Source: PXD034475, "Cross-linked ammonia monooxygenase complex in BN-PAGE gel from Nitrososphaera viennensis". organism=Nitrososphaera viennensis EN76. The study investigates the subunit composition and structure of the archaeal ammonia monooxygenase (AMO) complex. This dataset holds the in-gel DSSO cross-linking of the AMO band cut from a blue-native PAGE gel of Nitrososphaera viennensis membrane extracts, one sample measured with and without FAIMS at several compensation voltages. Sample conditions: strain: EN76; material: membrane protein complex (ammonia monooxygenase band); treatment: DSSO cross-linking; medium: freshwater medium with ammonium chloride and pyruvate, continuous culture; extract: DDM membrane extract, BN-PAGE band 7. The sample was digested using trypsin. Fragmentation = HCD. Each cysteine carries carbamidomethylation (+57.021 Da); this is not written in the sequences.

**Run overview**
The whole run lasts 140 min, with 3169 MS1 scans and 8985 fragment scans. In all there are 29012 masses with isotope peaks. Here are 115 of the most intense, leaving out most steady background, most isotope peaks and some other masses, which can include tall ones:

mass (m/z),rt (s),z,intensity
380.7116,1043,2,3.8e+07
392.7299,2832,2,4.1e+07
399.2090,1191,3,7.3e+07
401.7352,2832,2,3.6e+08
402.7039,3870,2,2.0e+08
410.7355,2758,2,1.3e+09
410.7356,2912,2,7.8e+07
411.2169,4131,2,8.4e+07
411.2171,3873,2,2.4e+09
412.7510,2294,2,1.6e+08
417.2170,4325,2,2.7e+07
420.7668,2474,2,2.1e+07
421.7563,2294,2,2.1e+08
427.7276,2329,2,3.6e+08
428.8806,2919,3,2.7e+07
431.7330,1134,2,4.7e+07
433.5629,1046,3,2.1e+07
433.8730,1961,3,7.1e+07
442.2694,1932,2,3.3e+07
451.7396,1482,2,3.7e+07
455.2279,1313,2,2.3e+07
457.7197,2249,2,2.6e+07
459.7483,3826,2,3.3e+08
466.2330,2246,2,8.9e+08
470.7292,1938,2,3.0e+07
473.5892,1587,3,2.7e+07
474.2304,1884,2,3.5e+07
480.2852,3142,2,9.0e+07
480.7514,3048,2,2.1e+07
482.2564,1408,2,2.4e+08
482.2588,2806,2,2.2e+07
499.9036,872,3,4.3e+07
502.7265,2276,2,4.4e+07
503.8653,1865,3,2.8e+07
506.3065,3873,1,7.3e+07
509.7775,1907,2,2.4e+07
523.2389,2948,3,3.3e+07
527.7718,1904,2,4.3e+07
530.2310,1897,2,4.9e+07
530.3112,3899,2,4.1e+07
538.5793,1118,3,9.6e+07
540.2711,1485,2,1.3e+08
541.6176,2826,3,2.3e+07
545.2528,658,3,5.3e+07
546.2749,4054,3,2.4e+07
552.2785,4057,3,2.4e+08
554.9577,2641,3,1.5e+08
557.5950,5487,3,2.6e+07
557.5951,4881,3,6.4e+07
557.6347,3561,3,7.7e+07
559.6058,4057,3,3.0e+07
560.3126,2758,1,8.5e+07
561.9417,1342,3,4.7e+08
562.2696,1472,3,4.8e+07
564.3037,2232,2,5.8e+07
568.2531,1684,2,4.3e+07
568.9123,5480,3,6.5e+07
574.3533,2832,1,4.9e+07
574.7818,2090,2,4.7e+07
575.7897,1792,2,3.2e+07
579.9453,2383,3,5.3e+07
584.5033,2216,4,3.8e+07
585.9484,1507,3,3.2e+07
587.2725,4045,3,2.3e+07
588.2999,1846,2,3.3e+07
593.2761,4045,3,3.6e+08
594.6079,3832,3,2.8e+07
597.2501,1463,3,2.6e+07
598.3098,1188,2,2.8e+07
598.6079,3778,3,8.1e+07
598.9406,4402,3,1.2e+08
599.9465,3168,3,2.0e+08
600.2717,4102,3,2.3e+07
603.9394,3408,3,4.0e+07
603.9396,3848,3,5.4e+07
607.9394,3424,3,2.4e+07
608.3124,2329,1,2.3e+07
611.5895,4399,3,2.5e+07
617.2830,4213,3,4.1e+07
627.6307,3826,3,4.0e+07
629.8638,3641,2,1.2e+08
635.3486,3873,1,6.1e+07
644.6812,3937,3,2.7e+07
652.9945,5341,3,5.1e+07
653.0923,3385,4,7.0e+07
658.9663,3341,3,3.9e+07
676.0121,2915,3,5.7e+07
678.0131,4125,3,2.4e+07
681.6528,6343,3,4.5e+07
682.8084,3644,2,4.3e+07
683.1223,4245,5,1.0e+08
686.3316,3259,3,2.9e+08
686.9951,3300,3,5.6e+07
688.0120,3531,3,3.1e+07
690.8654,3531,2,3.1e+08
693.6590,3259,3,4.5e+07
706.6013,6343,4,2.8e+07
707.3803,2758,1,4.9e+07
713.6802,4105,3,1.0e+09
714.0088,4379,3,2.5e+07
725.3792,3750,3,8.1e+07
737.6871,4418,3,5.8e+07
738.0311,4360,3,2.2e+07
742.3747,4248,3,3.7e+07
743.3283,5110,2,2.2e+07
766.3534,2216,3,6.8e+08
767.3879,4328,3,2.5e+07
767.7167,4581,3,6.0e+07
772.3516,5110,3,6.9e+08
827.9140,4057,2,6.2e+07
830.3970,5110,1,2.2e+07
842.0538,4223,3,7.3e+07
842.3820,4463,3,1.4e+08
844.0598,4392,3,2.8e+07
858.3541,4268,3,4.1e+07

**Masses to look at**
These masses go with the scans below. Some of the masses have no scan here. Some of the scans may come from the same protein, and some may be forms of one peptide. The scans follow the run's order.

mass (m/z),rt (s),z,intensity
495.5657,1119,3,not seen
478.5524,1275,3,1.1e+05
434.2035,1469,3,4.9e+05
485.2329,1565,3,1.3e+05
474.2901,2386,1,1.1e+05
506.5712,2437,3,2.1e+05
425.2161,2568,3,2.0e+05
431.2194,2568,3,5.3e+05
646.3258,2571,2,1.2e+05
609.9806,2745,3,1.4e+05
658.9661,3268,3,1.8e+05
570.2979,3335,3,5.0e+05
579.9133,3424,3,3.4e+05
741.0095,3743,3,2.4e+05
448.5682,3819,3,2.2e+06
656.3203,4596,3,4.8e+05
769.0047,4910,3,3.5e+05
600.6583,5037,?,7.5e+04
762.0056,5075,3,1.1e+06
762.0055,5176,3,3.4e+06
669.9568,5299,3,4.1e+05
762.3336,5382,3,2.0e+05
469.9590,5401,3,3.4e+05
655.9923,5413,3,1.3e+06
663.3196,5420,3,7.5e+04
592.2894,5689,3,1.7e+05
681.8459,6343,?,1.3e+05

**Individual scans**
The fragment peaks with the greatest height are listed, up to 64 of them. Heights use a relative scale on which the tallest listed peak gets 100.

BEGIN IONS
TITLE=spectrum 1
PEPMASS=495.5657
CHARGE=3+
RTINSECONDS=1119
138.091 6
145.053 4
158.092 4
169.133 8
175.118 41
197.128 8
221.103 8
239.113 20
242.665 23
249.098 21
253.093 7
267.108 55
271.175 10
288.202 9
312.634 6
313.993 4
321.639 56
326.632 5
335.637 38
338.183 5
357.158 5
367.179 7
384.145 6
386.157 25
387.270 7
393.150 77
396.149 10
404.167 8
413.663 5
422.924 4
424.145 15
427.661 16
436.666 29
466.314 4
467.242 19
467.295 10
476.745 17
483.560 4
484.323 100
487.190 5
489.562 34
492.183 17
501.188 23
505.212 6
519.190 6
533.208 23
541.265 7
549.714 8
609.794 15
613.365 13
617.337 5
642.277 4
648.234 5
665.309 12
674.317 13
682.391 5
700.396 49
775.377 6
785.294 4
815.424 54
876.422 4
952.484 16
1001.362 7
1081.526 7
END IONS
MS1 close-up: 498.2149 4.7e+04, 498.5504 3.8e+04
Likeliest peptide: HEHEHDSEPVLR (99%)
Protein: Putative blue (Type 1) copper domain protein (NVIE_027550, A0A060HVG4)
Identified fragments: y1-NH3 = 158.092, internal-PV-CO = 169.133, y1 = 175.118, internal-PV = 197.128, a2 = 239.113, y4++ = 242.665, b2-H2O = 249.098, internal-HD = 253.093, b2 = 267.108, y2-NH3 = 271.175, y2 = 288.202, b5-H2O++ = 326.632, b5++ = 335.637, b6-H2O++ = 384.145, b3-H2O = 386.157, y3 = 387.270, b6++ = 393.150, internal-EHE = 396.149, b3 = 404.167, b7-H2O++ = 427.661, b7++ = 436.666, y4-H2O = 466.314, y4-NH3 = 467.295, y8++ = 476.745, y4 = 484.323, precursor-H2O+++ = 489.562, b8-H2O++ = 492.183, b8++ = 501.188, a4 = 505.212, internal-HEHD = 519.190, b4 = 533.208, y9++ = 541.265, b9++ = 549.714, y10++ = 609.794, y5 = 613.365, y11-H2O++ = 665.309, y11++ = 674.317, y6-H2O = 682.391, y6 = 700.396, b6 = 785.294, y7 = 815.424, y8 = 952.484, b8 = 1001.362, y9 = 1081.526

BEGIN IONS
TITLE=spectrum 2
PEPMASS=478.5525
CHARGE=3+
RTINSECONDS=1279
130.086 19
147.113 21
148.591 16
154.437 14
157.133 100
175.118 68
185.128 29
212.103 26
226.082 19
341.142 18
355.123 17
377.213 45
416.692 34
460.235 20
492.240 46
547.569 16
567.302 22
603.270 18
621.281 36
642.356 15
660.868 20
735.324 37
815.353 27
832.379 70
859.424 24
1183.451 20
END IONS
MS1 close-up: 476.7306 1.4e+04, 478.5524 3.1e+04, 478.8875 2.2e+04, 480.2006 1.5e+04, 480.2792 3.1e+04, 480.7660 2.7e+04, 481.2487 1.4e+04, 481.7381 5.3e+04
Likeliest peptide: AIENSSPNEDTTR (99%)
Protein: Small ribosomal subunit protein uS7 (rps7, A0A060HG35)
Identified fragments: a2 = 157.133, y1 = 175.118, b2 = 185.128, internal-PN = 212.103, internal-PNE = 341.142, y3 = 377.213, y7++ = 416.692, y4 = 492.240, y5-H2O = 603.270, y5 = 621.281, y6 = 735.324, y7-NH3 = 815.353, y7 = 832.379

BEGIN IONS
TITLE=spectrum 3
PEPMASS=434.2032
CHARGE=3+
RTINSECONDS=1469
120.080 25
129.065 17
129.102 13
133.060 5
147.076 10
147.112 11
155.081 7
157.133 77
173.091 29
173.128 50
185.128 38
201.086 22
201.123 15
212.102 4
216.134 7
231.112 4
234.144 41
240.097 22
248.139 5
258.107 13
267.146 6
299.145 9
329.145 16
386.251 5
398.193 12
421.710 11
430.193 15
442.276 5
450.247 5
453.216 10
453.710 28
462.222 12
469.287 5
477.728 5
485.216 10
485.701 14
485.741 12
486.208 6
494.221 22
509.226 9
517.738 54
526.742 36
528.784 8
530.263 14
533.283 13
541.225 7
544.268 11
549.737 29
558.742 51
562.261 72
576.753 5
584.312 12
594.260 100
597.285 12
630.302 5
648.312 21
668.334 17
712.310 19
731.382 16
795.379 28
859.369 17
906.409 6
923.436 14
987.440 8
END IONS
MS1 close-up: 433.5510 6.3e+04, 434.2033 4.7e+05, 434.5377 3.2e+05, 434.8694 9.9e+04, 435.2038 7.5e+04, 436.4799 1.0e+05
Likeliest peptide: LAEQFDM[+15.9949]M[+15.9949]RK (99%)
Protein: histidine kinase (NVIE_026350, A0A060HK76)
Identified fragments: imm. F = 120.080, y1-H2O = 129.102, y1 = 147.112, a2 = 157.133, b2 = 185.128, y4-CH4SO++ = 267.146, y4++ = 299.145, internal-AEQ = 329.145, y3-CH4SO = 386.251, y6-CH4SO++ = 398.193, y6++ = 430.193, y3 = 450.247, y7-CH4SO++ = 462.222, y7-H2O++ = 485.216, y7++ = 494.221, y8-CH4SO++ = 526.742, y4-CH4SO = 533.283, y8-H2O++ = 549.737, y8++ = 558.742, y9-CH4SO++ = 562.261, y9++ = 594.260, y4 = 597.285, y5-CH4SO = 648.312, y5 = 712.310, y6-CH4SO = 795.379, y6 = 859.369, y7-CH4SO = 923.436, y7 = 987.440

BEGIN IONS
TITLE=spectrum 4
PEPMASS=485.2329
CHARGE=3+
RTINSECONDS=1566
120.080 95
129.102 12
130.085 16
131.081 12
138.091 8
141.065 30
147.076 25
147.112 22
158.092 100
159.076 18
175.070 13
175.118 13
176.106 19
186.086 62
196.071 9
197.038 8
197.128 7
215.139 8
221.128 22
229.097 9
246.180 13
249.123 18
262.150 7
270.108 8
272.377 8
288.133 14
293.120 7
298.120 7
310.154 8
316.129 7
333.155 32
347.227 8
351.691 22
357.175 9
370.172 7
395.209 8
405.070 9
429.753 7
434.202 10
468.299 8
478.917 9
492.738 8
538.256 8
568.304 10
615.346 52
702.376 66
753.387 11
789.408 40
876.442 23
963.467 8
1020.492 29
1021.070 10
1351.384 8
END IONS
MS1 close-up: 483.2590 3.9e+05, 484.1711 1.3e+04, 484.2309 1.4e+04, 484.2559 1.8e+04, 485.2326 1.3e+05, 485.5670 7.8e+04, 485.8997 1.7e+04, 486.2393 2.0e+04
Likeliest peptide: NAFTGSSSSGT[-18.0106]QTVK (80%) / NAFTGSSSSGTQT[-18.0106]VK (5%)
Too few site-determining ions to place the modification firmly.
Protein: Uncharacterized protein (NVIE_027290, A0A060HPE4)
Identified fragments (top candidate): imm. F = 120.080, y1-H2O = 129.102, y1-NH3 = 130.085, internal-TG-CO = 131.081, internal-GT[-18.0106] = 141.065, internal-SS-CO = 147.076, y1 = 147.112, a2 = 158.092, internal-TG = 159.076, internal-SS = 175.070, b2 = 186.086, internal-FT-CO = 221.128, y2 = 246.180, internal-FT = 249.123, b3-NH3 = 316.129, b3 = 333.155, y3 = 347.227, y7++ = 351.691, internal-GT[-18.0106]QT = 370.172, y8++ = 395.209, b4 = 434.202, y6 = 615.346, y7 = 702.376, y8 = 789.408, y9 = 876.442, y10 = 963.467, y11 = 1020.492

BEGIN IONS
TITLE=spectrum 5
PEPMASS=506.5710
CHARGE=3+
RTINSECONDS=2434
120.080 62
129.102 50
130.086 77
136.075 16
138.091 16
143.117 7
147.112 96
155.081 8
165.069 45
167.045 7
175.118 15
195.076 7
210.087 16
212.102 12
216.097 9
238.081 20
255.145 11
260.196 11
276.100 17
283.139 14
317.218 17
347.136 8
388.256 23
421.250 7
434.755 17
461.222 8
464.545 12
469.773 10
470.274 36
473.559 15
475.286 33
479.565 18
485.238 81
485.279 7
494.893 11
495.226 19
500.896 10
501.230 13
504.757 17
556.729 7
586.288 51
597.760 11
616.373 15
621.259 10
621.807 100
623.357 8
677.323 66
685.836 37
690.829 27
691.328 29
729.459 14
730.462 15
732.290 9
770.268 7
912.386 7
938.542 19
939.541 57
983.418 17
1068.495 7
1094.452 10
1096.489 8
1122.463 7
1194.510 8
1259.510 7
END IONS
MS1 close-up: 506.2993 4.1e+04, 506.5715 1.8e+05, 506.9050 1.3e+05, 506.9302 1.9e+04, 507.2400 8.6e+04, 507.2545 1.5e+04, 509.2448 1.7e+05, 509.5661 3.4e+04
Likeliest peptide: M[+15.9949]QAYRDDFSAGIK (99%)
Protein: histidine kinase (NVIE_026350, A0A060HK76)
Identified fragments: imm. F = 120.080, y1-H2O = 129.102, y1-NH3 = 130.086, imm. Y = 136.075, y1 = 147.112, b2-CH4SO = 212.102, internal-SAG = 216.097, y2 = 260.196, b2 = 276.100, b3-CH4SO = 283.139, y3 = 317.218, b3 = 347.136, y4 = 388.256, y5 = 475.286, precursor-CH4SO+++ = 485.238, precursor-NH3+++ = 500.896, precursor-NH3+++ iso1 = 501.230, y9++ = 504.757, b9-H2O++ = 556.729, y10++ = 586.288, y11++ = 621.807, y12-NH3++ = 677.323, y12++ = 685.836, b11-CH4SO = 1194.510

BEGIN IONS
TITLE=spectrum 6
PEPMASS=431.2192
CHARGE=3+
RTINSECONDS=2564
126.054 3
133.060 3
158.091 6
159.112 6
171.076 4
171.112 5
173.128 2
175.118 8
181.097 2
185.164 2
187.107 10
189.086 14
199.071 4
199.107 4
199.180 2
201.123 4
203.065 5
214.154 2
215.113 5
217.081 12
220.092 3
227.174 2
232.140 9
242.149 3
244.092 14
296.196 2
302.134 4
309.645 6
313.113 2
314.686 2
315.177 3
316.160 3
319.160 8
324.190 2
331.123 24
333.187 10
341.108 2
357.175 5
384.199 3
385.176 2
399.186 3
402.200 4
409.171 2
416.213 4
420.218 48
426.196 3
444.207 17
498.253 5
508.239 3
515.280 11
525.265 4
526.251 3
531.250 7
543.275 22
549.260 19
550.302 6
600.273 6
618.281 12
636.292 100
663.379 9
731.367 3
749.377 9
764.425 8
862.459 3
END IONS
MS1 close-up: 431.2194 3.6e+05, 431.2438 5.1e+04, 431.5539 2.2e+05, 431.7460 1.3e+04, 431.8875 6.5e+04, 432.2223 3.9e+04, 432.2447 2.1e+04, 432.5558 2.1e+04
Likeliest peptide: VSDQLISESTGR (99%)
Protein: histidine kinase (NVIE_026350, A0A060HK76)
Identified fragments: y1-NH3 = 158.091, a2 = 159.112, internal-ST-H2O = 171.076, internal-IS-CO = 173.128, y1 = 175.118, b2 = 187.107, internal-ST = 189.086, internal-SE-H2O = 199.071, internal-LI-CO = 199.180, internal-IS = 201.123, internal-SD = 203.065, internal-QL-CO = 214.154, y2-NH3 = 215.113, internal-SE = 217.081, internal-LI = 227.174, y2 = 232.140, internal-QL = 242.149, internal-DQ = 244.092, b3 = 302.134, y6-H2O++ = 309.645, internal-SDQ-H2O = 313.113, y3-H2O = 315.177, y3-NH3 = 316.160, internal-SDQ = 331.123, y3 = 333.187, internal-DQL = 357.175, y4 = 420.218, internal-SDQL = 444.207, a5 = 515.280, b5-H2O = 525.265, b5-NH3 = 526.251, y5-H2O = 531.250, b5 = 543.275, y5 = 549.260, y6-H2O = 618.281, y6 = 636.292, y7-H2O = 731.367, y7 = 749.377, y8 = 862.459

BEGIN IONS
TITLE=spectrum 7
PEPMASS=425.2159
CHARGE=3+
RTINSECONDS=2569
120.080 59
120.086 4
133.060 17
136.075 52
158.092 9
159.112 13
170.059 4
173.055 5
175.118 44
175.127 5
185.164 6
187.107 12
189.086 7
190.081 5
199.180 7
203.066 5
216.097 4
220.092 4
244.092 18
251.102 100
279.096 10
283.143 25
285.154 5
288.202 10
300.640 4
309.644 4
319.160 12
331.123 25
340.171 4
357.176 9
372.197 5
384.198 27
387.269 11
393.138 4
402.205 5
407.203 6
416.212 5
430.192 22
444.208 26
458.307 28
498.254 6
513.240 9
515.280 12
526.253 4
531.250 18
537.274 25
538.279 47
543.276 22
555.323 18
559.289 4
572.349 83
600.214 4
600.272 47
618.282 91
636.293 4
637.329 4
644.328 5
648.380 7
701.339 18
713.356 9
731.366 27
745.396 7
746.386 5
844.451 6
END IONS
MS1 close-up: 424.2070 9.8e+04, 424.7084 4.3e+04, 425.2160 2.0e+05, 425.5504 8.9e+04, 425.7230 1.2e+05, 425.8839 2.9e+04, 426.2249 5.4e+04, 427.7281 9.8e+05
Likeliest peptide: VSDQLISEST[-18.0106]GR (45%) / VSDQLISES[-18.0106]TGR (40%)
Too few site-determining ions to place the modification firmly.
Protein: histidine kinase (NVIE_026350, A0A060HK76)
Identified fragments (top candidate): y3++ = 158.092, a2 = 159.112, y1 = 175.118, b2 = 187.107, y6-H2O++ = 300.640, y6++ = 309.644, internal-SDQ = 331.123, internal-DQL = 357.176, y4-H2O = 384.198, y4 = 402.205, b4 = 430.192, internal-SDQL = 444.208, y5-H2O = 513.240, a5 = 515.280, b5-NH3 = 526.253, y5 = 531.250, b5 = 543.276, y6-H2O = 600.272, y6 = 618.282, y7-H2O = 713.356, y7 = 731.366, y8 = 844.451

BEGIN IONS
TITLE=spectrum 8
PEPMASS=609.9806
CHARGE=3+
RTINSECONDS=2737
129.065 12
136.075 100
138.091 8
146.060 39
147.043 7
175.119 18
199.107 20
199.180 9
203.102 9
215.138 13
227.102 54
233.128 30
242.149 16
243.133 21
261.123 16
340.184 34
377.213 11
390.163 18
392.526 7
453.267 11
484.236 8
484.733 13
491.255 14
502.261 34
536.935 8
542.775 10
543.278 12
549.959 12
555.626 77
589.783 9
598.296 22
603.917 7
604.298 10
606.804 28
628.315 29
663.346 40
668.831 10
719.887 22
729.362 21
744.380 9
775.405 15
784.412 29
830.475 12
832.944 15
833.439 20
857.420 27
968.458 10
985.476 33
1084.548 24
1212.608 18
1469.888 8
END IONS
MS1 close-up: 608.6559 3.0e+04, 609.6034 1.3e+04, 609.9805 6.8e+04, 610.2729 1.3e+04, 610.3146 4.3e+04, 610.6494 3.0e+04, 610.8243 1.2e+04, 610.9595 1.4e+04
Likeliest peptide: YPELIQVQQTHNTTR (99%)
Protein: Glycosyltransferase 2-like domain-containing protein (NVIE_016690, A0A060HRZ9)
Identified fragments: imm. Y = 136.075, y1 = 175.119, internal-PE-CO = 199.107, internal-TT = 203.102, internal-EL-CO = 215.138, internal-PE = 227.102, a2 = 233.128, internal-IQ = 242.149, internal-EL = 243.133, b2 = 261.123, internal-PEL = 340.184, y3 = 377.213, b3 = 390.163, internal-PELI = 453.267, y8-H2O++ = 484.236, y8-NH3++ = 484.733, y4 = 491.255, y9++ = 542.775, y9++ iso1 = 543.278, y14+++ = 555.626, y10-NH3++ = 598.296, precursor-NH3+++ = 604.298, y10++ = 606.804, y5 = 628.315, y11++ = 663.346, y12++ = 719.887, y6 = 729.362, y13-H2O++ = 775.405, y13++ = 784.412, y14++ = 832.944, y14++ iso1 = 833.439, y7 = 857.420, y8-NH3 = 968.458, y8 = 985.476, y9 = 1084.548, y10 = 1212.608

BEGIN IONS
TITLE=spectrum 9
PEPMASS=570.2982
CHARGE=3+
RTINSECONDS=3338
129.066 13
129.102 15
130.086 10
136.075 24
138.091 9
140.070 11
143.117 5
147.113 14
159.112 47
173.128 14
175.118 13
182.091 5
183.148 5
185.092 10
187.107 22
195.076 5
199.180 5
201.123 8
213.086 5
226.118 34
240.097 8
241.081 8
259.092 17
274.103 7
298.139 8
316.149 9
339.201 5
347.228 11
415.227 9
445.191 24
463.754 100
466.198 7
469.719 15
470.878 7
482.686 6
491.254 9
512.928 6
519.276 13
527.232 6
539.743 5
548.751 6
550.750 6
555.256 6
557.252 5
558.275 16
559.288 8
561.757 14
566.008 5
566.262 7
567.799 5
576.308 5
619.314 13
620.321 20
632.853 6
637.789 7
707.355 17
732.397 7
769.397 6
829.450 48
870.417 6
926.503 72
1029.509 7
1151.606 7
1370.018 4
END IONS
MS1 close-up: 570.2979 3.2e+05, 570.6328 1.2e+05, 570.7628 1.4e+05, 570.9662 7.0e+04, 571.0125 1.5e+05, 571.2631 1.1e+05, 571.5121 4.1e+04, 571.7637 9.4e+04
Likeliest peptide: SVEEIPQPPLQQSTR (99%)
Protein: Uncharacterized protein (NVIE_027290, A0A060HPE4)
Identified fragments: a2 = 159.112, y1 = 175.118, b2 = 187.107, internal-PQ = 226.118, internal-EE-H2O = 241.081, internal-EE = 259.092, b3-H2O = 298.139, b3 = 316.149, internal-IPQ = 339.201, y7++ = 415.227, b4 = 445.191, y8++ = 463.754, y4 = 491.254, y9-NH3++ = 519.276, b5 = 558.275, y10-NH3++ = 567.799, y10++ = 576.308, y5 = 619.314, y11++ = 632.853, y6 = 732.397, y7 = 829.450, y8 = 926.503, y10 = 1151.606

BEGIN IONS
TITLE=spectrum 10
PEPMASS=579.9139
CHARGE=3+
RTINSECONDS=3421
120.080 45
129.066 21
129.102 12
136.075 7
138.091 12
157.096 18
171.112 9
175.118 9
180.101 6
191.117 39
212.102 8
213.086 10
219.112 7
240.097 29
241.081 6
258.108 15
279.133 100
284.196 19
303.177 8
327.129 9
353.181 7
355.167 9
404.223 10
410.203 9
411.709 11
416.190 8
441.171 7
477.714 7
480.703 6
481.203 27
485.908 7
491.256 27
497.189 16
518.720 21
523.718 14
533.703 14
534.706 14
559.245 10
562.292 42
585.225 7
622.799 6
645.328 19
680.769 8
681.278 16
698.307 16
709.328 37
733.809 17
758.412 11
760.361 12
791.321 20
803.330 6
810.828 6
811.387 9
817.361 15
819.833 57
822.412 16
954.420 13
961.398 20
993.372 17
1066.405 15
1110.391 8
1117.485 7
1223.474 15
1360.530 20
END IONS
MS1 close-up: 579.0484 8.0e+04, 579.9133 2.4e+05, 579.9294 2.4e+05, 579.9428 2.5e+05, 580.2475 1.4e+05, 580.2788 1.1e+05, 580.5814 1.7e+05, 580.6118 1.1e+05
Likeliest peptide: VGDSFDYHCQLHPY (99%)
Protein: Putative blue (Type 1) copper domain protein (NVIE_027550, A0A060HVG4)
Identified fragments: imm. F = 120.080, a2 = 129.102, imm. Y = 136.075, b2 = 157.096, y2 = 279.133, y3 = 416.190, y7++ = 477.714, y8++ = 559.245, y11++ = 733.809, y12++ = 791.321, y13-H2O++ = 810.828, y6 = 817.361, y13++ = 819.833, y7 = 954.420, y8 = 1117.485

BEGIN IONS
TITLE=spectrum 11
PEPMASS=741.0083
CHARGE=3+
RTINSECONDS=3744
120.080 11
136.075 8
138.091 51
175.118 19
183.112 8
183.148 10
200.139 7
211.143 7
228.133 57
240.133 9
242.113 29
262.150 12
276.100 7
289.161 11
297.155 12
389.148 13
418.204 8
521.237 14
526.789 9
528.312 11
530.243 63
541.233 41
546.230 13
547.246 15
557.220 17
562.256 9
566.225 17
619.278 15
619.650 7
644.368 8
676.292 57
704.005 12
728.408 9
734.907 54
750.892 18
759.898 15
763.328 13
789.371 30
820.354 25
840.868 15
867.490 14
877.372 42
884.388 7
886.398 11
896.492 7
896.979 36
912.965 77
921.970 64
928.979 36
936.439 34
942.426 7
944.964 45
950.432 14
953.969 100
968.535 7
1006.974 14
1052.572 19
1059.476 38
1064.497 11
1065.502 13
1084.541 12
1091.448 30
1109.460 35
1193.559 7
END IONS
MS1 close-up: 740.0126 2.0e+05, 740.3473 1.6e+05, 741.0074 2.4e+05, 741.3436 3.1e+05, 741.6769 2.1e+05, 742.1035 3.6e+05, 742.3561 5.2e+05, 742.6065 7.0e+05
Likeliest peptide: ININSPDQM[+15.9949]QQFIEEENR (99%)
Protein: Archaeal thermosome (ths4, A0A060HLU1)
Identified fragments: imm. F = 120.080, y1 = 175.118, a2 = 200.139, b2 = 228.133, y2 = 289.161, y3 = 418.204, y4 = 547.246, y5 = 676.292, y6 = 789.371, y7 = 936.439, y8 = 1064.497, y8 iso1 = 1065.502

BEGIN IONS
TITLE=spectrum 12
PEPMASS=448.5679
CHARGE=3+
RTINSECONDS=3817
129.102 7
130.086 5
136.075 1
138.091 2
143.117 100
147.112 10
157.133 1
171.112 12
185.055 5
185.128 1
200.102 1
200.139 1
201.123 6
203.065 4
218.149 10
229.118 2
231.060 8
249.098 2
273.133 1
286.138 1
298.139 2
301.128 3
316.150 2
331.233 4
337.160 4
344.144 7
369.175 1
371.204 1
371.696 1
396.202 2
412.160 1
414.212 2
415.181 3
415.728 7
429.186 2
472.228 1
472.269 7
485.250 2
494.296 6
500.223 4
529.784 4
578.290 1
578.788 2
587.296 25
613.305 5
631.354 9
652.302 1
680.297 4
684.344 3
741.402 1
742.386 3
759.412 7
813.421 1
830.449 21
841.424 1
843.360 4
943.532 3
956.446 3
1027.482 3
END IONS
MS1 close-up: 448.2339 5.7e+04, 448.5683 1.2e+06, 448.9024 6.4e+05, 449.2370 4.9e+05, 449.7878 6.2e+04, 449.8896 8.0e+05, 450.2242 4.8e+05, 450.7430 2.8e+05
Likeliest peptide: GIDDIAQHYLAK (99%)
Protein: Archaeal thermosome (thsA, A0A060HVX6)
Identified fragments: y1-H2O = 129.102, y1-NH3 = 130.086, imm. Y = 136.075, a2 = 143.117, y1 = 147.112, internal-IA-CO = 157.133, b2 = 171.112, internal-IA = 185.128, internal-AQ = 200.102, y2-H2O = 200.139, y2-NH3 = 201.123, internal-DD-CO = 203.065, y2 = 218.149, internal-ID = 229.118, internal-DD = 231.060, internal-HY-CO = 273.133, b3 = 286.138, internal-HY = 301.128, y3 = 331.233, internal-AQH = 337.160, internal-IDD = 344.144, y6-NH3++ = 371.696, internal-HYL = 414.212, internal-DDIA = 415.181, y7++ = 415.728, internal-QHY = 429.186, y8++ = 472.269, internal-HYLA = 485.250, y4 = 494.296, internal-AQHY = 500.223, y9++ = 529.784, y10-H2O++ = 578.290, y10-NH3++ = 578.788, y10++ = 587.296, y5 = 631.354, y6-NH3 = 742.386, y6 = 759.412, y7-NH3 = 813.421, y7 = 830.449, y8 = 943.532

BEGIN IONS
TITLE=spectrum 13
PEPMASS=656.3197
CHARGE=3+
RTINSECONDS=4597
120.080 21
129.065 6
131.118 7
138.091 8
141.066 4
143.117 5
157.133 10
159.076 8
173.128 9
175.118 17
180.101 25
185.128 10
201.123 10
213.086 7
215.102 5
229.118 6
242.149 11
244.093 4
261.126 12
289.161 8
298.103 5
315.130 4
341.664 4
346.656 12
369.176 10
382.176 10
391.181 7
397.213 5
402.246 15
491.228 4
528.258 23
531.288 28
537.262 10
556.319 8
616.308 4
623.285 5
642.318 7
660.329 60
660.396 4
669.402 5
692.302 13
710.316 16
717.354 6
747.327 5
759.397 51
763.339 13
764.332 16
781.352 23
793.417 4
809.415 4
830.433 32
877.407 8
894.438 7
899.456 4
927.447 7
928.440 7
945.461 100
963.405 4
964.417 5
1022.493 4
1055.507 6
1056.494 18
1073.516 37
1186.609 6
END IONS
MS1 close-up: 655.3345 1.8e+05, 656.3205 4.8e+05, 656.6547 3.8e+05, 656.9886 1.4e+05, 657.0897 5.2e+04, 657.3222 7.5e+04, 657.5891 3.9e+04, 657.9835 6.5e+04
Likeliest peptide: LM[+15.9949]FTNSALQN[+0.9840]AVEELNR (99%)
Protein: histidine kinase (NVIE_026350, A0A060HK76)
Identified fragments: imm. F = 120.080, internal-SA-H2O = 141.066, internal-AL-CO = 157.133, internal-SA = 159.076, y1 = 175.118, internal-AL = 185.128, internal-VE-CO = 201.123, internal-VE = 229.118, internal-LQ = 242.149, internal-QN[+0.9840] = 244.093, b2 = 261.126, y2 = 289.161, internal-QN[+0.9840]A = 315.130, y3 = 402.246, b4-H2O = 491.228, y9-H2O++ = 528.258, y4 = 531.288, y9++ = 537.262, b5 = 623.285, y5-H2O = 642.318, y5 = 660.329, b6-H2O = 692.302, b6 = 710.316, b7-CH4SO = 717.354, y6 = 759.397, b7-H2O = 763.339, b7-NH3 = 764.332, b7 = 781.352, y7 = 830.433, b8-NH3 = 877.407, b8 = 894.438, y8-NH3 = 928.440, y8 = 945.461, b9 = 1022.493, y9-H2O = 1055.507, y9-NH3 = 1056.494, y9 = 1073.516, y10 = 1186.609

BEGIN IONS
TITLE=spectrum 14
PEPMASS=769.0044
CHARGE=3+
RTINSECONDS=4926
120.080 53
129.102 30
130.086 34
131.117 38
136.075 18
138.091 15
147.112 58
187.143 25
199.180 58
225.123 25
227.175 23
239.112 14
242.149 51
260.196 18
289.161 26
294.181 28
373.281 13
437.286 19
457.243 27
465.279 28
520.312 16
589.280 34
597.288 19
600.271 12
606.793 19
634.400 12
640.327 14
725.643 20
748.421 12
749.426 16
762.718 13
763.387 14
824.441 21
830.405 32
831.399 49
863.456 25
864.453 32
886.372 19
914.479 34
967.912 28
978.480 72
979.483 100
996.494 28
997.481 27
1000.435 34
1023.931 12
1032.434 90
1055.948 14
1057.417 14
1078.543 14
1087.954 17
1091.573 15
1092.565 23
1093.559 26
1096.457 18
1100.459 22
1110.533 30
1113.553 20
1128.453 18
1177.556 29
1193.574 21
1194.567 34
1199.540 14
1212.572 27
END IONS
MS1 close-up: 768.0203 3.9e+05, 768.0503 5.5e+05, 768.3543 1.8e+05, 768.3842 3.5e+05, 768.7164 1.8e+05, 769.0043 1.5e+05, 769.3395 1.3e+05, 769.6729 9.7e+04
Likeliest peptide: IQEYDTNNGAPFDM[+15.9949]TIYFK with a sodium ion in place of a proton (+21.982 Da); the site is not settled (90%)
Protein: Uncharacterized protein (NVIE_027290, A0A060HPE4)
Identified fragments: imm. F = 120.080, y1-H2O = 129.102, y1-NH3 = 130.086, imm. Y = 136.075, y1 = 147.112, b2-NH3 = 225.123, b2 = 242.149, y2 = 294.181, y3 = 457.243, y9++ = 589.280, y16++ = 967.912, y17-CH4SO++ = 1000.435, y17++ = 1032.434, b9 = 1057.417, y18-NH3++ = 1087.954, y18++ = 1096.457, a10 = 1100.459, y9-CH4SO = 1113.553, b10 = 1128.453, y9 = 1177.556

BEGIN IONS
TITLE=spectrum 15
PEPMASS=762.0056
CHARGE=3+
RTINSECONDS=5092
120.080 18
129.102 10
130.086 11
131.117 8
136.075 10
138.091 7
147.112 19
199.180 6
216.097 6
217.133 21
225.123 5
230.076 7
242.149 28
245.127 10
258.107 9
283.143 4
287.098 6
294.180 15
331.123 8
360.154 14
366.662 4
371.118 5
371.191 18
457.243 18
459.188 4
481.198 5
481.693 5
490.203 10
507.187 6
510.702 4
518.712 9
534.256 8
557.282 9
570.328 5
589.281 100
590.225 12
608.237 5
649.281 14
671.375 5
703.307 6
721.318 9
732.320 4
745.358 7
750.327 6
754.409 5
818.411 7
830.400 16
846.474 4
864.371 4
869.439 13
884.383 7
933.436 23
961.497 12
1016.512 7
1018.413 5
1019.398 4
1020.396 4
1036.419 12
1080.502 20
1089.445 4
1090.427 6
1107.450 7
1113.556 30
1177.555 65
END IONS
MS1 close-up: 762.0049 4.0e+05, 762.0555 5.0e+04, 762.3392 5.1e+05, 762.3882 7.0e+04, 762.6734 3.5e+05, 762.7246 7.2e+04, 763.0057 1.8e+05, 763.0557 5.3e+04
Against scan 14, the neutral mass is about 21.00 Da lighter. Recurring here: scan 14's b2, y1, y2, y3, y9 and y9++. Moved by the same mass: that scan's b9 to 1036.419, b10 to 1107.450.
Likeliest peptide: IQEYDTNN[+0.9840]GAPFDM[+15.9949]TIYFK (95%)
Protein: Uncharacterized protein (NVIE_027290, A0A060HPE4)
Identified fragments: imm. F = 120.080, y1-H2O = 129.102, y1-NH3 = 130.086, imm. Y = 136.075, y1 = 147.112, internal-TN = 216.097, internal-PF-CO = 217.133, b2-NH3 = 225.123, internal-NN[+0.9840] = 230.076, b2 = 242.149, internal-PF = 245.127, internal-QE = 258.107, internal-NN[+0.9840]G = 287.098, y2 = 294.180, internal-DTN = 331.123, internal-PFD = 360.154, b3 = 371.191, y3 = 457.243, internal-PFDM[+15.9949] = 507.187, b4 = 534.256, y9-CH4SO++ = 557.282, y4 = 570.328, y9++ = 589.281, internal-PFDM[+15.9949]T = 608.237, b5 = 649.281, y5 = 671.375, internal-PFDM[+15.9949]TI = 721.318, b6-H2O = 732.320, b6 = 750.327, y6-CH4SO = 754.409, y6 = 818.411, b7 = 864.371, y7-CH4SO = 869.439, y7 = 933.436, y8-CH4SO = 1016.512, b9-H2O = 1018.413, b9-NH3 = 1019.398, b9-NH3 iso1 = 1020.396, b9 = 1036.419, y8 = 1080.502, b10-H2O = 1089.445, b10-NH3 = 1090.427, b10 = 1107.450, y9-CH4SO = 1113.556, y9 = 1177.555

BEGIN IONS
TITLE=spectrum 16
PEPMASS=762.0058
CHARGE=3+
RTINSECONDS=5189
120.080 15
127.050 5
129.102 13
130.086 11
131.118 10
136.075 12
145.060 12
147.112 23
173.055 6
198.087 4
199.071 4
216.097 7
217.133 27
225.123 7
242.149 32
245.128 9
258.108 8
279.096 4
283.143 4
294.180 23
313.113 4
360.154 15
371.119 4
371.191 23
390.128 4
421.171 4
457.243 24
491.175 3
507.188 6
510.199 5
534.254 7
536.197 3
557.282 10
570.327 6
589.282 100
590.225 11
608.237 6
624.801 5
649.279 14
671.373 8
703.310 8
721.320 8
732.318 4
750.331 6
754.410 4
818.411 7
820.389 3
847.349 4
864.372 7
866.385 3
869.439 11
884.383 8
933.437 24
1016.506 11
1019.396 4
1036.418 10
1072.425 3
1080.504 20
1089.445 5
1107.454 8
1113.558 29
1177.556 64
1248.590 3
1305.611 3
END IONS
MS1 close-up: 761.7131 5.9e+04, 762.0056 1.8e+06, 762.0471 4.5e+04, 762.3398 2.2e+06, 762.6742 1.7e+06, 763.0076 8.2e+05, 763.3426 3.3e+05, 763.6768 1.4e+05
Same precursor as scan 15, but 2 min later. The peaks in common include that scan's y3, y4, y5, y6, y7, y8, y9 and y9++.
Likeliest peptide: IQEYDTNN[+0.9840]GAPFDM[+15.9949]TIYFK (85%) / IQEYDTN[+0.9840]NGAPFDM[+15.9949]TIYFK (15%)
Too few site-determining ions to place the modification firmly.
Protein: Uncharacterized protein (NVIE_027290, A0A060HPE4)
Identified fragments (top candidate): imm. F = 120.080, y1-H2O = 129.102, y1-NH3 = 130.086, imm. Y = 136.075, internal-N[+0.9840]G-CO = 145.060, y1 = 147.112, internal-N[+0.9840]G = 173.055, internal-TN-H2O = 198.087, internal-TN = 216.097, internal-PF-CO = 217.133, b2-NH3 = 225.123, b2 = 242.149, internal-PF = 245.128, internal-QE = 258.108, internal-YD = 279.096, y2 = 294.180, internal-PFD = 360.154, b3 = 371.191, internal-QEY = 421.171, y3 = 457.243, internal-PFDM[+15.9949] = 507.188, b4 = 534.254, internal-QEYD = 536.197, y9-CH4SO++ = 557.282, y4 = 570.327, y9++ = 589.282, internal-PFDM[+15.9949]T = 608.237, y10++ = 624.801, b5 = 649.279, y5 = 671.373, internal-PFDM[+15.9949]TI = 721.320, b6-H2O = 732.318, b6 = 750.331, y6-CH4SO = 754.410, y6 = 818.411, b7-NH3 = 847.349, b7 = 864.372, y7-CH4SO = 869.439, y7 = 933.437, y8-CH4SO = 1016.506, b9-NH3 = 1019.396, b9 = 1036.418, y8 = 1080.504, b10-H2O = 1089.445, b10 = 1107.454, y9-CH4SO = 1113.558, y9 = 1177.556, y10 = 1248.590, y11 = 1305.611

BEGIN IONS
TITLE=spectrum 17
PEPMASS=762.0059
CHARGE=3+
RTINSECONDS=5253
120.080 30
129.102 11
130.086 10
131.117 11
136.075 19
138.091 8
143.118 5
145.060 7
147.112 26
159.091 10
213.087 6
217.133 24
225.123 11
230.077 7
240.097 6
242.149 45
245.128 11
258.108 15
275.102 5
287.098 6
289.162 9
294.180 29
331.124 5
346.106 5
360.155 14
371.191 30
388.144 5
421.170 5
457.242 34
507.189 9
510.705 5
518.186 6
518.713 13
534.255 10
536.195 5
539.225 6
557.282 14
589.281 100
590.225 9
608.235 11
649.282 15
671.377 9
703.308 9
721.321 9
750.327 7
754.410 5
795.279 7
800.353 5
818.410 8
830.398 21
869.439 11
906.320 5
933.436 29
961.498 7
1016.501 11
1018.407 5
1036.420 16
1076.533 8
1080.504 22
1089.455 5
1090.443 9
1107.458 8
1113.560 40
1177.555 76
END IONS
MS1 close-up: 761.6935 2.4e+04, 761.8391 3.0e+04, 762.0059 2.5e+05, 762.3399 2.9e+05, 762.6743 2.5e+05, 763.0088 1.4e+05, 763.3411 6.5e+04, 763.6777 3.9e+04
Same precursor as scan 16. Recurring here: that scan's y2, y3, y5, y6, y7, y8, y9 and y9++.
Likeliest peptide: IQEYDTNN[+0.9840]GAPFDM[+15.9949]TIYFK (75%) / IQEYDTN[+0.9840]NGAPFDM[+15.9949]TIYFK (25%)
Too few site-determining ions to place the modification firmly.
Protein: Uncharacterized protein (NVIE_027290, A0A060HPE4)
Identified fragments (top candidate): imm. F = 120.080, y1-H2O = 129.102, y1-NH3 = 130.086, imm. Y = 136.075, y1 = 147.112, internal-PF-CO = 217.133, b2-NH3 = 225.123, internal-NN[+0.9840] = 230.077, internal-QE-H2O = 240.097, b2 = 242.149, internal-PF = 245.128, internal-QE = 258.108, internal-NN[+0.9840]G = 287.098, y2 = 294.180, internal-DTN = 331.124, internal-PFD = 360.155, b3 = 371.191, internal-TNN[+0.9840]G = 388.144, internal-QEY = 421.170, y3 = 457.242, internal-PFDM[+15.9949] = 507.189, b4 = 534.255, internal-QEYD = 536.195, y9-CH4SO++ = 557.282, y9++ = 589.281, internal-PFDM[+15.9949]T = 608.235, b5 = 649.282, y5 = 671.377, internal-PFDM[+15.9949]TI = 721.321, b6 = 750.327, y6-CH4SO = 754.410, y6 = 818.410, y7-CH4SO = 869.439, y7 = 933.436, y8-CH4SO = 1016.501, b9-H2O = 1018.407, b9 = 1036.420, y8 = 1080.504, b10-H2O = 1089.455, b10 = 1107.458, y9-CH4SO = 1113.560, y9 = 1177.555

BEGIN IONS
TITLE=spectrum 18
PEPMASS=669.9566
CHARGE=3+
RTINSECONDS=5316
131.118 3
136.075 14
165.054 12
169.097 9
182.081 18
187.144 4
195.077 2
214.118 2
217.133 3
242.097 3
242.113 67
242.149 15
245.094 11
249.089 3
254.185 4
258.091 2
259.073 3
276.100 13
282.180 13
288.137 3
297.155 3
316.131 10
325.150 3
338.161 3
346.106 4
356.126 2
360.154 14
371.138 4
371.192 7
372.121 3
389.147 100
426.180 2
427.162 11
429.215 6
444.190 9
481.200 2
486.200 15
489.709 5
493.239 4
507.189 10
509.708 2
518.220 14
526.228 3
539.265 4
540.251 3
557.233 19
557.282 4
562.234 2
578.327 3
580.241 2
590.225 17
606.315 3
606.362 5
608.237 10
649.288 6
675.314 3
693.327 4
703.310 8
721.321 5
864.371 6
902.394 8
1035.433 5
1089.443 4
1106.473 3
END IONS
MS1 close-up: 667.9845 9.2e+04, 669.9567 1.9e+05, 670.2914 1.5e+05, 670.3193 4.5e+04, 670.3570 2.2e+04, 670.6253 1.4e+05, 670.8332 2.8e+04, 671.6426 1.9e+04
Relative to scan 15, the neutral mass is about 276.15 Da lighter. Shared peaks include scan 15's b2, b3, b5 and b7.
Likeliest peptide: IQEYDTNNGAPFDM[+15.9949]TIY (85%)
Protein: Uncharacterized protein (NVIE_027290, A0A060HPE4)
Identified fragments: imm. Y = 136.075, y1 = 182.081, b2 = 242.149, b3 = 371.192, b5 = 649.288, b7 = 864.371, y7 = 902.394, b9 = 1035.433, b10-NH3 = 1089.443, b10 = 1106.473

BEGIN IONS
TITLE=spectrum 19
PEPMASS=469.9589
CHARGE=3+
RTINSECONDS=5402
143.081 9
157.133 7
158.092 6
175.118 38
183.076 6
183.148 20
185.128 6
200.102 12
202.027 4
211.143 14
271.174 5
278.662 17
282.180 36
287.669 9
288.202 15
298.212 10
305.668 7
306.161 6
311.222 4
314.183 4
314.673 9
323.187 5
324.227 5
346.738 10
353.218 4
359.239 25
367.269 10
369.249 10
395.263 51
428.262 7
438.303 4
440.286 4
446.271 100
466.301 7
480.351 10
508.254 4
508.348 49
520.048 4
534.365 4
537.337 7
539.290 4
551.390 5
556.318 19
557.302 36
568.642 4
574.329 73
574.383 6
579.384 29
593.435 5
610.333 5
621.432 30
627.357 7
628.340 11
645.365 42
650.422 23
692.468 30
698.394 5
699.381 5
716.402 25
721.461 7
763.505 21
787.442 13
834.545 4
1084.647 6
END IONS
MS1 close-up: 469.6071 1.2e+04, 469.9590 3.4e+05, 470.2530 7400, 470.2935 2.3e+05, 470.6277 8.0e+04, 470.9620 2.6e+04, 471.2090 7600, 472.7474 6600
Likeliest peptide: IPIAILAAAQSAIR (99%)
Protein: pyruvate, phosphate dikinase (ppdK, A0A060HQ59)
Identified fragments: internal-AA = 143.081, internal-IA-CO = 157.133, y1-NH3 = 158.092, y1 = 175.118, a2 = 183.148, internal-IA = 185.128, internal-AQ = 200.102, b2 = 211.143, y2-NH3 = 271.174, y5-H2O++ = 278.662, internal-PIA = 282.180, y5++ = 287.669, y2 = 288.202, internal-IAI = 298.212, y6-H2O++ = 314.183, y6-NH3++ = 314.673, y6++ = 323.187, b3 = 324.227, y3 = 359.239, a4 = 367.269, internal-AILA = 369.249, b4 = 395.263, y4-H2O = 428.262, y4 = 446.271, a5 = 480.351, b5 = 508.348, y5-H2O = 556.318, y5-NH3 = 557.302, y5 = 574.329, internal-PIAILA = 579.384, a6 = 593.435, b6 = 621.432, y6-H2O = 627.357, y6-NH3 = 628.340, y6 = 645.365, b7 = 692.468, y7-H2O = 698.394, y7-NH3 = 699.381, y7 = 716.402, b8 = 763.505, y8 = 787.442, b9 = 834.545, y11 = 1084.647

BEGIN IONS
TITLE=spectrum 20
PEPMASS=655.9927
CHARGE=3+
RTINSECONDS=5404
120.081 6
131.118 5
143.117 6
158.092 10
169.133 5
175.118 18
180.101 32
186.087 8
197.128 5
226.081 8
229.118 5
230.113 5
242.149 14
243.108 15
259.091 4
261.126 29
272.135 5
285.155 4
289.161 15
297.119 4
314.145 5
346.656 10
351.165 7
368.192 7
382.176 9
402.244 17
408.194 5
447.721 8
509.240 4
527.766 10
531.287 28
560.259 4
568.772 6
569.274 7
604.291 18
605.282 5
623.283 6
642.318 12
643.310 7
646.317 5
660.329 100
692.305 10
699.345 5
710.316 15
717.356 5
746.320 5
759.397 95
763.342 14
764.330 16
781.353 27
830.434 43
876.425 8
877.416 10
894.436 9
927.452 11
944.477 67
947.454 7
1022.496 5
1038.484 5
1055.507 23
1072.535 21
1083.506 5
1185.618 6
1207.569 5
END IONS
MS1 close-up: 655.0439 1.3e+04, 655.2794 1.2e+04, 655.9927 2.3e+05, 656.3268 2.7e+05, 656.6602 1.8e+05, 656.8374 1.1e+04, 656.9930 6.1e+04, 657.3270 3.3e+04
Relative to scan 13, this peptide measures about 0.98 Da lighter. The peaks in common include scan 13's b9, y1, y2, y3, y4, y5, y6 and y7. Shifted by that mass: that scan's y8 to 944.477, y9 to 1072.535, y10 to 1185.618.
Likeliest peptide: LM[+15.9949]FTNSALQNAVEELNR (99%)
Protein: histidine kinase (NVIE_026350, A0A060HK76)
Identified fragments: imm. F = 120.081, y1-NH3 = 158.092, y1 = 175.118, internal-NA = 186.087, b2-CH4SO = 197.128, internal-VE = 229.118, internal-LQ = 242.149, internal-QN = 243.108, internal-EE = 259.091, b2 = 261.126, y2-NH3 = 272.135, internal-NAV = 285.155, y2 = 289.161, internal-QNA = 314.145, y3 = 402.244, b3 = 408.194, b4 = 509.240, y9-H2O++ = 527.766, y4 = 531.287, b5 = 623.283, y5-H2O = 642.318, b6-CH4SO = 646.317, y5 = 660.329, b6-H2O = 692.305, b6 = 710.316, b7-CH4SO = 717.356, y6 = 759.397, b7-H2O = 763.342, b7-NH3 = 764.330, b7 = 781.353, y7 = 830.434, b8-H2O = 876.425, b8-NH3 = 877.416, b8 = 894.436, y8-NH3 = 927.452, y8 = 944.477, b9 = 1022.496, y9-NH3 = 1055.507, y9 = 1072.535, y10 = 1185.618, b11 = 1207.569

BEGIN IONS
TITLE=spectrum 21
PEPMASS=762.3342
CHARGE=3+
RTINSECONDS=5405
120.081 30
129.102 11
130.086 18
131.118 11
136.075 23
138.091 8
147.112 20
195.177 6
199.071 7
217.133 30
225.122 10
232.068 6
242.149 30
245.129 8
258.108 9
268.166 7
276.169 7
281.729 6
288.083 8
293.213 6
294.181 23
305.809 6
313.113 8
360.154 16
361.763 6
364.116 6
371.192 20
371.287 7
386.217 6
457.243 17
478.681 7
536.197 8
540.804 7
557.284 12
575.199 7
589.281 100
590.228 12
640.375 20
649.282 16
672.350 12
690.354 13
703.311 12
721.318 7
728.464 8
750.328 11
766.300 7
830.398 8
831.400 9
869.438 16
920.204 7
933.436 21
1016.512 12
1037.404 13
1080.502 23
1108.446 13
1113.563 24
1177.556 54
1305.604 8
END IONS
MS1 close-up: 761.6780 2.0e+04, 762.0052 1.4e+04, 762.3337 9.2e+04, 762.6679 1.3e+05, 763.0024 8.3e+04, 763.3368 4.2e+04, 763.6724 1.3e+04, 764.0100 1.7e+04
Relative to scan 16, the neutral mass is about 0.99 Da heavier. Shared peaks include scan 16's y1, y2, y3, y7, y8, y9, y9++ and y11. Shifted by that mass: that scan's b9 to 1037.404, b10 to 1108.446.
Likeliest peptide: IQEYDTN[+0.9840]N[+0.9840]GAPFDM[+15.9949]TIYFK (98%)
Protein: Uncharacterized protein (NVIE_027290, A0A060HPE4)
Identified fragments: imm. F = 120.081, y1-H2O = 129.102, y1-NH3 = 130.086, imm. Y = 136.075, y1 = 147.112, internal-PF-CO = 217.133, b2-NH3 = 225.122, b2 = 242.149, internal-PF = 245.129, internal-QE = 258.108, y2-H2O = 276.169, internal-N[+0.9840]N[+0.9840]G = 288.083, y2 = 294.181, internal-PFD = 360.154, internal-DM[+15.9949]T = 364.116, b3 = 371.192, y3 = 457.243, internal-QEYD = 536.197, y9-CH4SO++ = 557.284, y9++ = 589.281, b5 = 649.282, internal-PFDM[+15.9949]TI = 721.318, b6 = 750.328, y7-CH4SO = 869.438, y7 = 933.436, y8-CH4SO = 1016.512, b9 = 1037.404, y8 = 1080.502, b10 = 1108.446, y9-CH4SO = 1113.563, y9 = 1177.556, y11 = 1305.604

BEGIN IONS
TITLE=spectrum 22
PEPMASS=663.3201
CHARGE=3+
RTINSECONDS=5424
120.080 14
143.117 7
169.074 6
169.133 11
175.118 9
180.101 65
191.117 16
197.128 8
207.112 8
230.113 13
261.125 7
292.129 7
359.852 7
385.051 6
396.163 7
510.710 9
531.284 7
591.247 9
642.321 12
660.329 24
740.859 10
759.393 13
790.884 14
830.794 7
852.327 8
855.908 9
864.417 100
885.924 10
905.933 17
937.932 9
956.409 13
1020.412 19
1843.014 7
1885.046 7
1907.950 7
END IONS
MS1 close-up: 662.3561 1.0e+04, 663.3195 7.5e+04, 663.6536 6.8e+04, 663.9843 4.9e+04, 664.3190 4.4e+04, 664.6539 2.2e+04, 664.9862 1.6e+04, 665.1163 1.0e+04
Likeliest peptide: unidentified

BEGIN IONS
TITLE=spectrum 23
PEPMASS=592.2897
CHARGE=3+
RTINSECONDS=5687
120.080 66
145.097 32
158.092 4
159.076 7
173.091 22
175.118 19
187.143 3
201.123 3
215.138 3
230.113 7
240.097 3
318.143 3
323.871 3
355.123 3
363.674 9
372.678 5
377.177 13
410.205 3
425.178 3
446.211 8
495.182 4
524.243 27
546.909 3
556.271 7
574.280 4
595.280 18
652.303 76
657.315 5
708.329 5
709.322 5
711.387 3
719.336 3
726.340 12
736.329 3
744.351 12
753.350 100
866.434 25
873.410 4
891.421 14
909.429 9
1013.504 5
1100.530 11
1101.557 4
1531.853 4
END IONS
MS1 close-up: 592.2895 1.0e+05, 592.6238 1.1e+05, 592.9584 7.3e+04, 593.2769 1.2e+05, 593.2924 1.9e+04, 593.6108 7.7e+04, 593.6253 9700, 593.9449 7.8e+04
Likeliest peptide: TAGGSSLTSFITGAFSDR (99%)
Protein: Uncharacterized protein (NVIE_015560, A0A060HKN7)
Identified fragments: imm. F = 120.080, a2 = 145.097, y1-NH3 = 158.092, internal-TG = 159.076, b2 = 173.091, y1 = 175.118, internal-LT-CO = 187.143, internal-SL = 201.123, internal-LT = 215.138, b3 = 230.113, y6-NH3++ = 318.143, y3 = 377.177, y4 = 524.243, b7-H2O = 556.271, b7 = 574.280, y5 = 595.280, y6 = 652.303, b8-H2O = 657.315, y7-NH3 = 736.329, b9-H2O = 744.351, y7 = 753.350, y8 = 866.434, b10-H2O = 891.421, b10 = 909.429, y9 = 1013.504, y10 = 1100.530

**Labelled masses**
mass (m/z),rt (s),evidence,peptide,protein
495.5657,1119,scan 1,HEHEHDSEPVLR,Putative blue (Type 1) copper domain protein (A0A060HVG4)
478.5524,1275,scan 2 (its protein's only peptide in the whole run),AIENSSPNEDTTR,rps7 (rests on one peptide)
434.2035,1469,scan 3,LAEQFDM[+15.9949]M[+15.9949]RK,histidine kinase (A0A060HK76)
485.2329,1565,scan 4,NAFTGSSSSGT[-18.0106]QTVK (site uncertain),Uncharacterized protein (A0A060HPE4)
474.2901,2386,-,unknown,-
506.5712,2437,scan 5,M[+15.9949]QAYRDDFSAGIK,histidine kinase (A0A060HK76)
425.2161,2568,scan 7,VSDQLISEST[-18.0106]GR (site uncertain),histidine kinase (A0A060HK76)
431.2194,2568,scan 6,VSDQLISESTGR,histidine kinase (A0A060HK76)
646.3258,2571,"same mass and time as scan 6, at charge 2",VSDQLISESTGR,histidine kinase (A0A060HK76)
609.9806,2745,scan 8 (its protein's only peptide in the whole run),YPELIQVQQTHNTTR,Glycosyltransferase 2-like domain-containing protein (A0A060HRZ9) (rests on one peptide)
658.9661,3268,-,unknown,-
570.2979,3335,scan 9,SVEEIPQPPLQQSTR,Uncharacterized protein (A0A060HPE4)
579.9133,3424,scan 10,VGDSFDYHCQLHPY,Putative blue (Type 1) copper domain protein (A0A060HVG4)
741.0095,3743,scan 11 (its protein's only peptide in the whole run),ININSPDQM[+15.9949]QQFIEEENR,ths4 (rests on one peptide)
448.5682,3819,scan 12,GIDDIAQHYLAK,thsA
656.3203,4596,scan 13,LM[+15.9949]FTNSALQN[+0.9840]AVEELNR,histidine kinase (A0A060HK76)
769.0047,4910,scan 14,IQEYDTNNGAPFDM[+15.9949]TIYFK with a sodium ion in place of a proton (+21.982 Da) (unlocalised),Uncharacterized protein (A0A060HPE4)
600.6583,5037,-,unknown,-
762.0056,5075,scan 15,IQEYDTNN[+0.9840]GAPFDM[+15.9949]TIYFK,Uncharacterized protein (A0A060HPE4)
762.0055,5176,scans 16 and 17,IQEYDTNN[+0.9840]GAPFDM[+15.9949]TIYFK (site uncertain),Uncharacterized protein (A0A060HPE4)
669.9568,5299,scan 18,IQEYDTNNGAPFDM[+15.9949]TIY,Uncharacterized protein (A0A060HPE4)
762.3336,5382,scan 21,IQEYDTN[+0.9840]N[+0.9840]GAPFDM[+15.9949]TIYFK,Uncharacterized protein (A0A060HPE4)
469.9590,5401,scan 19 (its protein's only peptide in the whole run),IPIAILAAAQSAIR,ppdK (rests on one peptide)
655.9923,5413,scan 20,LM[+15.9949]FTNSALQNAVEELNR,histidine kinase (A0A060HK76)
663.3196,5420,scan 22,unknown,-
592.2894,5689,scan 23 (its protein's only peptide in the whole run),TAGGSSLTSFITGAFSDR,Uncharacterized protein (A0A060HKN7) (rests on one peptide)
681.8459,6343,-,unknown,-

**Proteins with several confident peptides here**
- Scans 1 and 10: 2 peptides of Putative blue (Type 1) copper domain protein (NVIE_027550, A0A060HVG4). These scans cover residues 5-16 and 150-163 of its 284 residues.
- Scans 3, 5, 6, 7, 13 and 20: 4 peptides of histidine kinase (NVIE_026350, A0A060HK76). These scans cover residues 44-55, 72-88, 98-110 and 361-370 of its 786 residues.
- Scans 4, 9, 14, 15, 16, 17, 18 and 21: 4 peptides of Uncharacterized protein (NVIE_027290, A0A060HPE4). These scans cover residues 145-163, 323-337 and 394-408 of its 482 residues.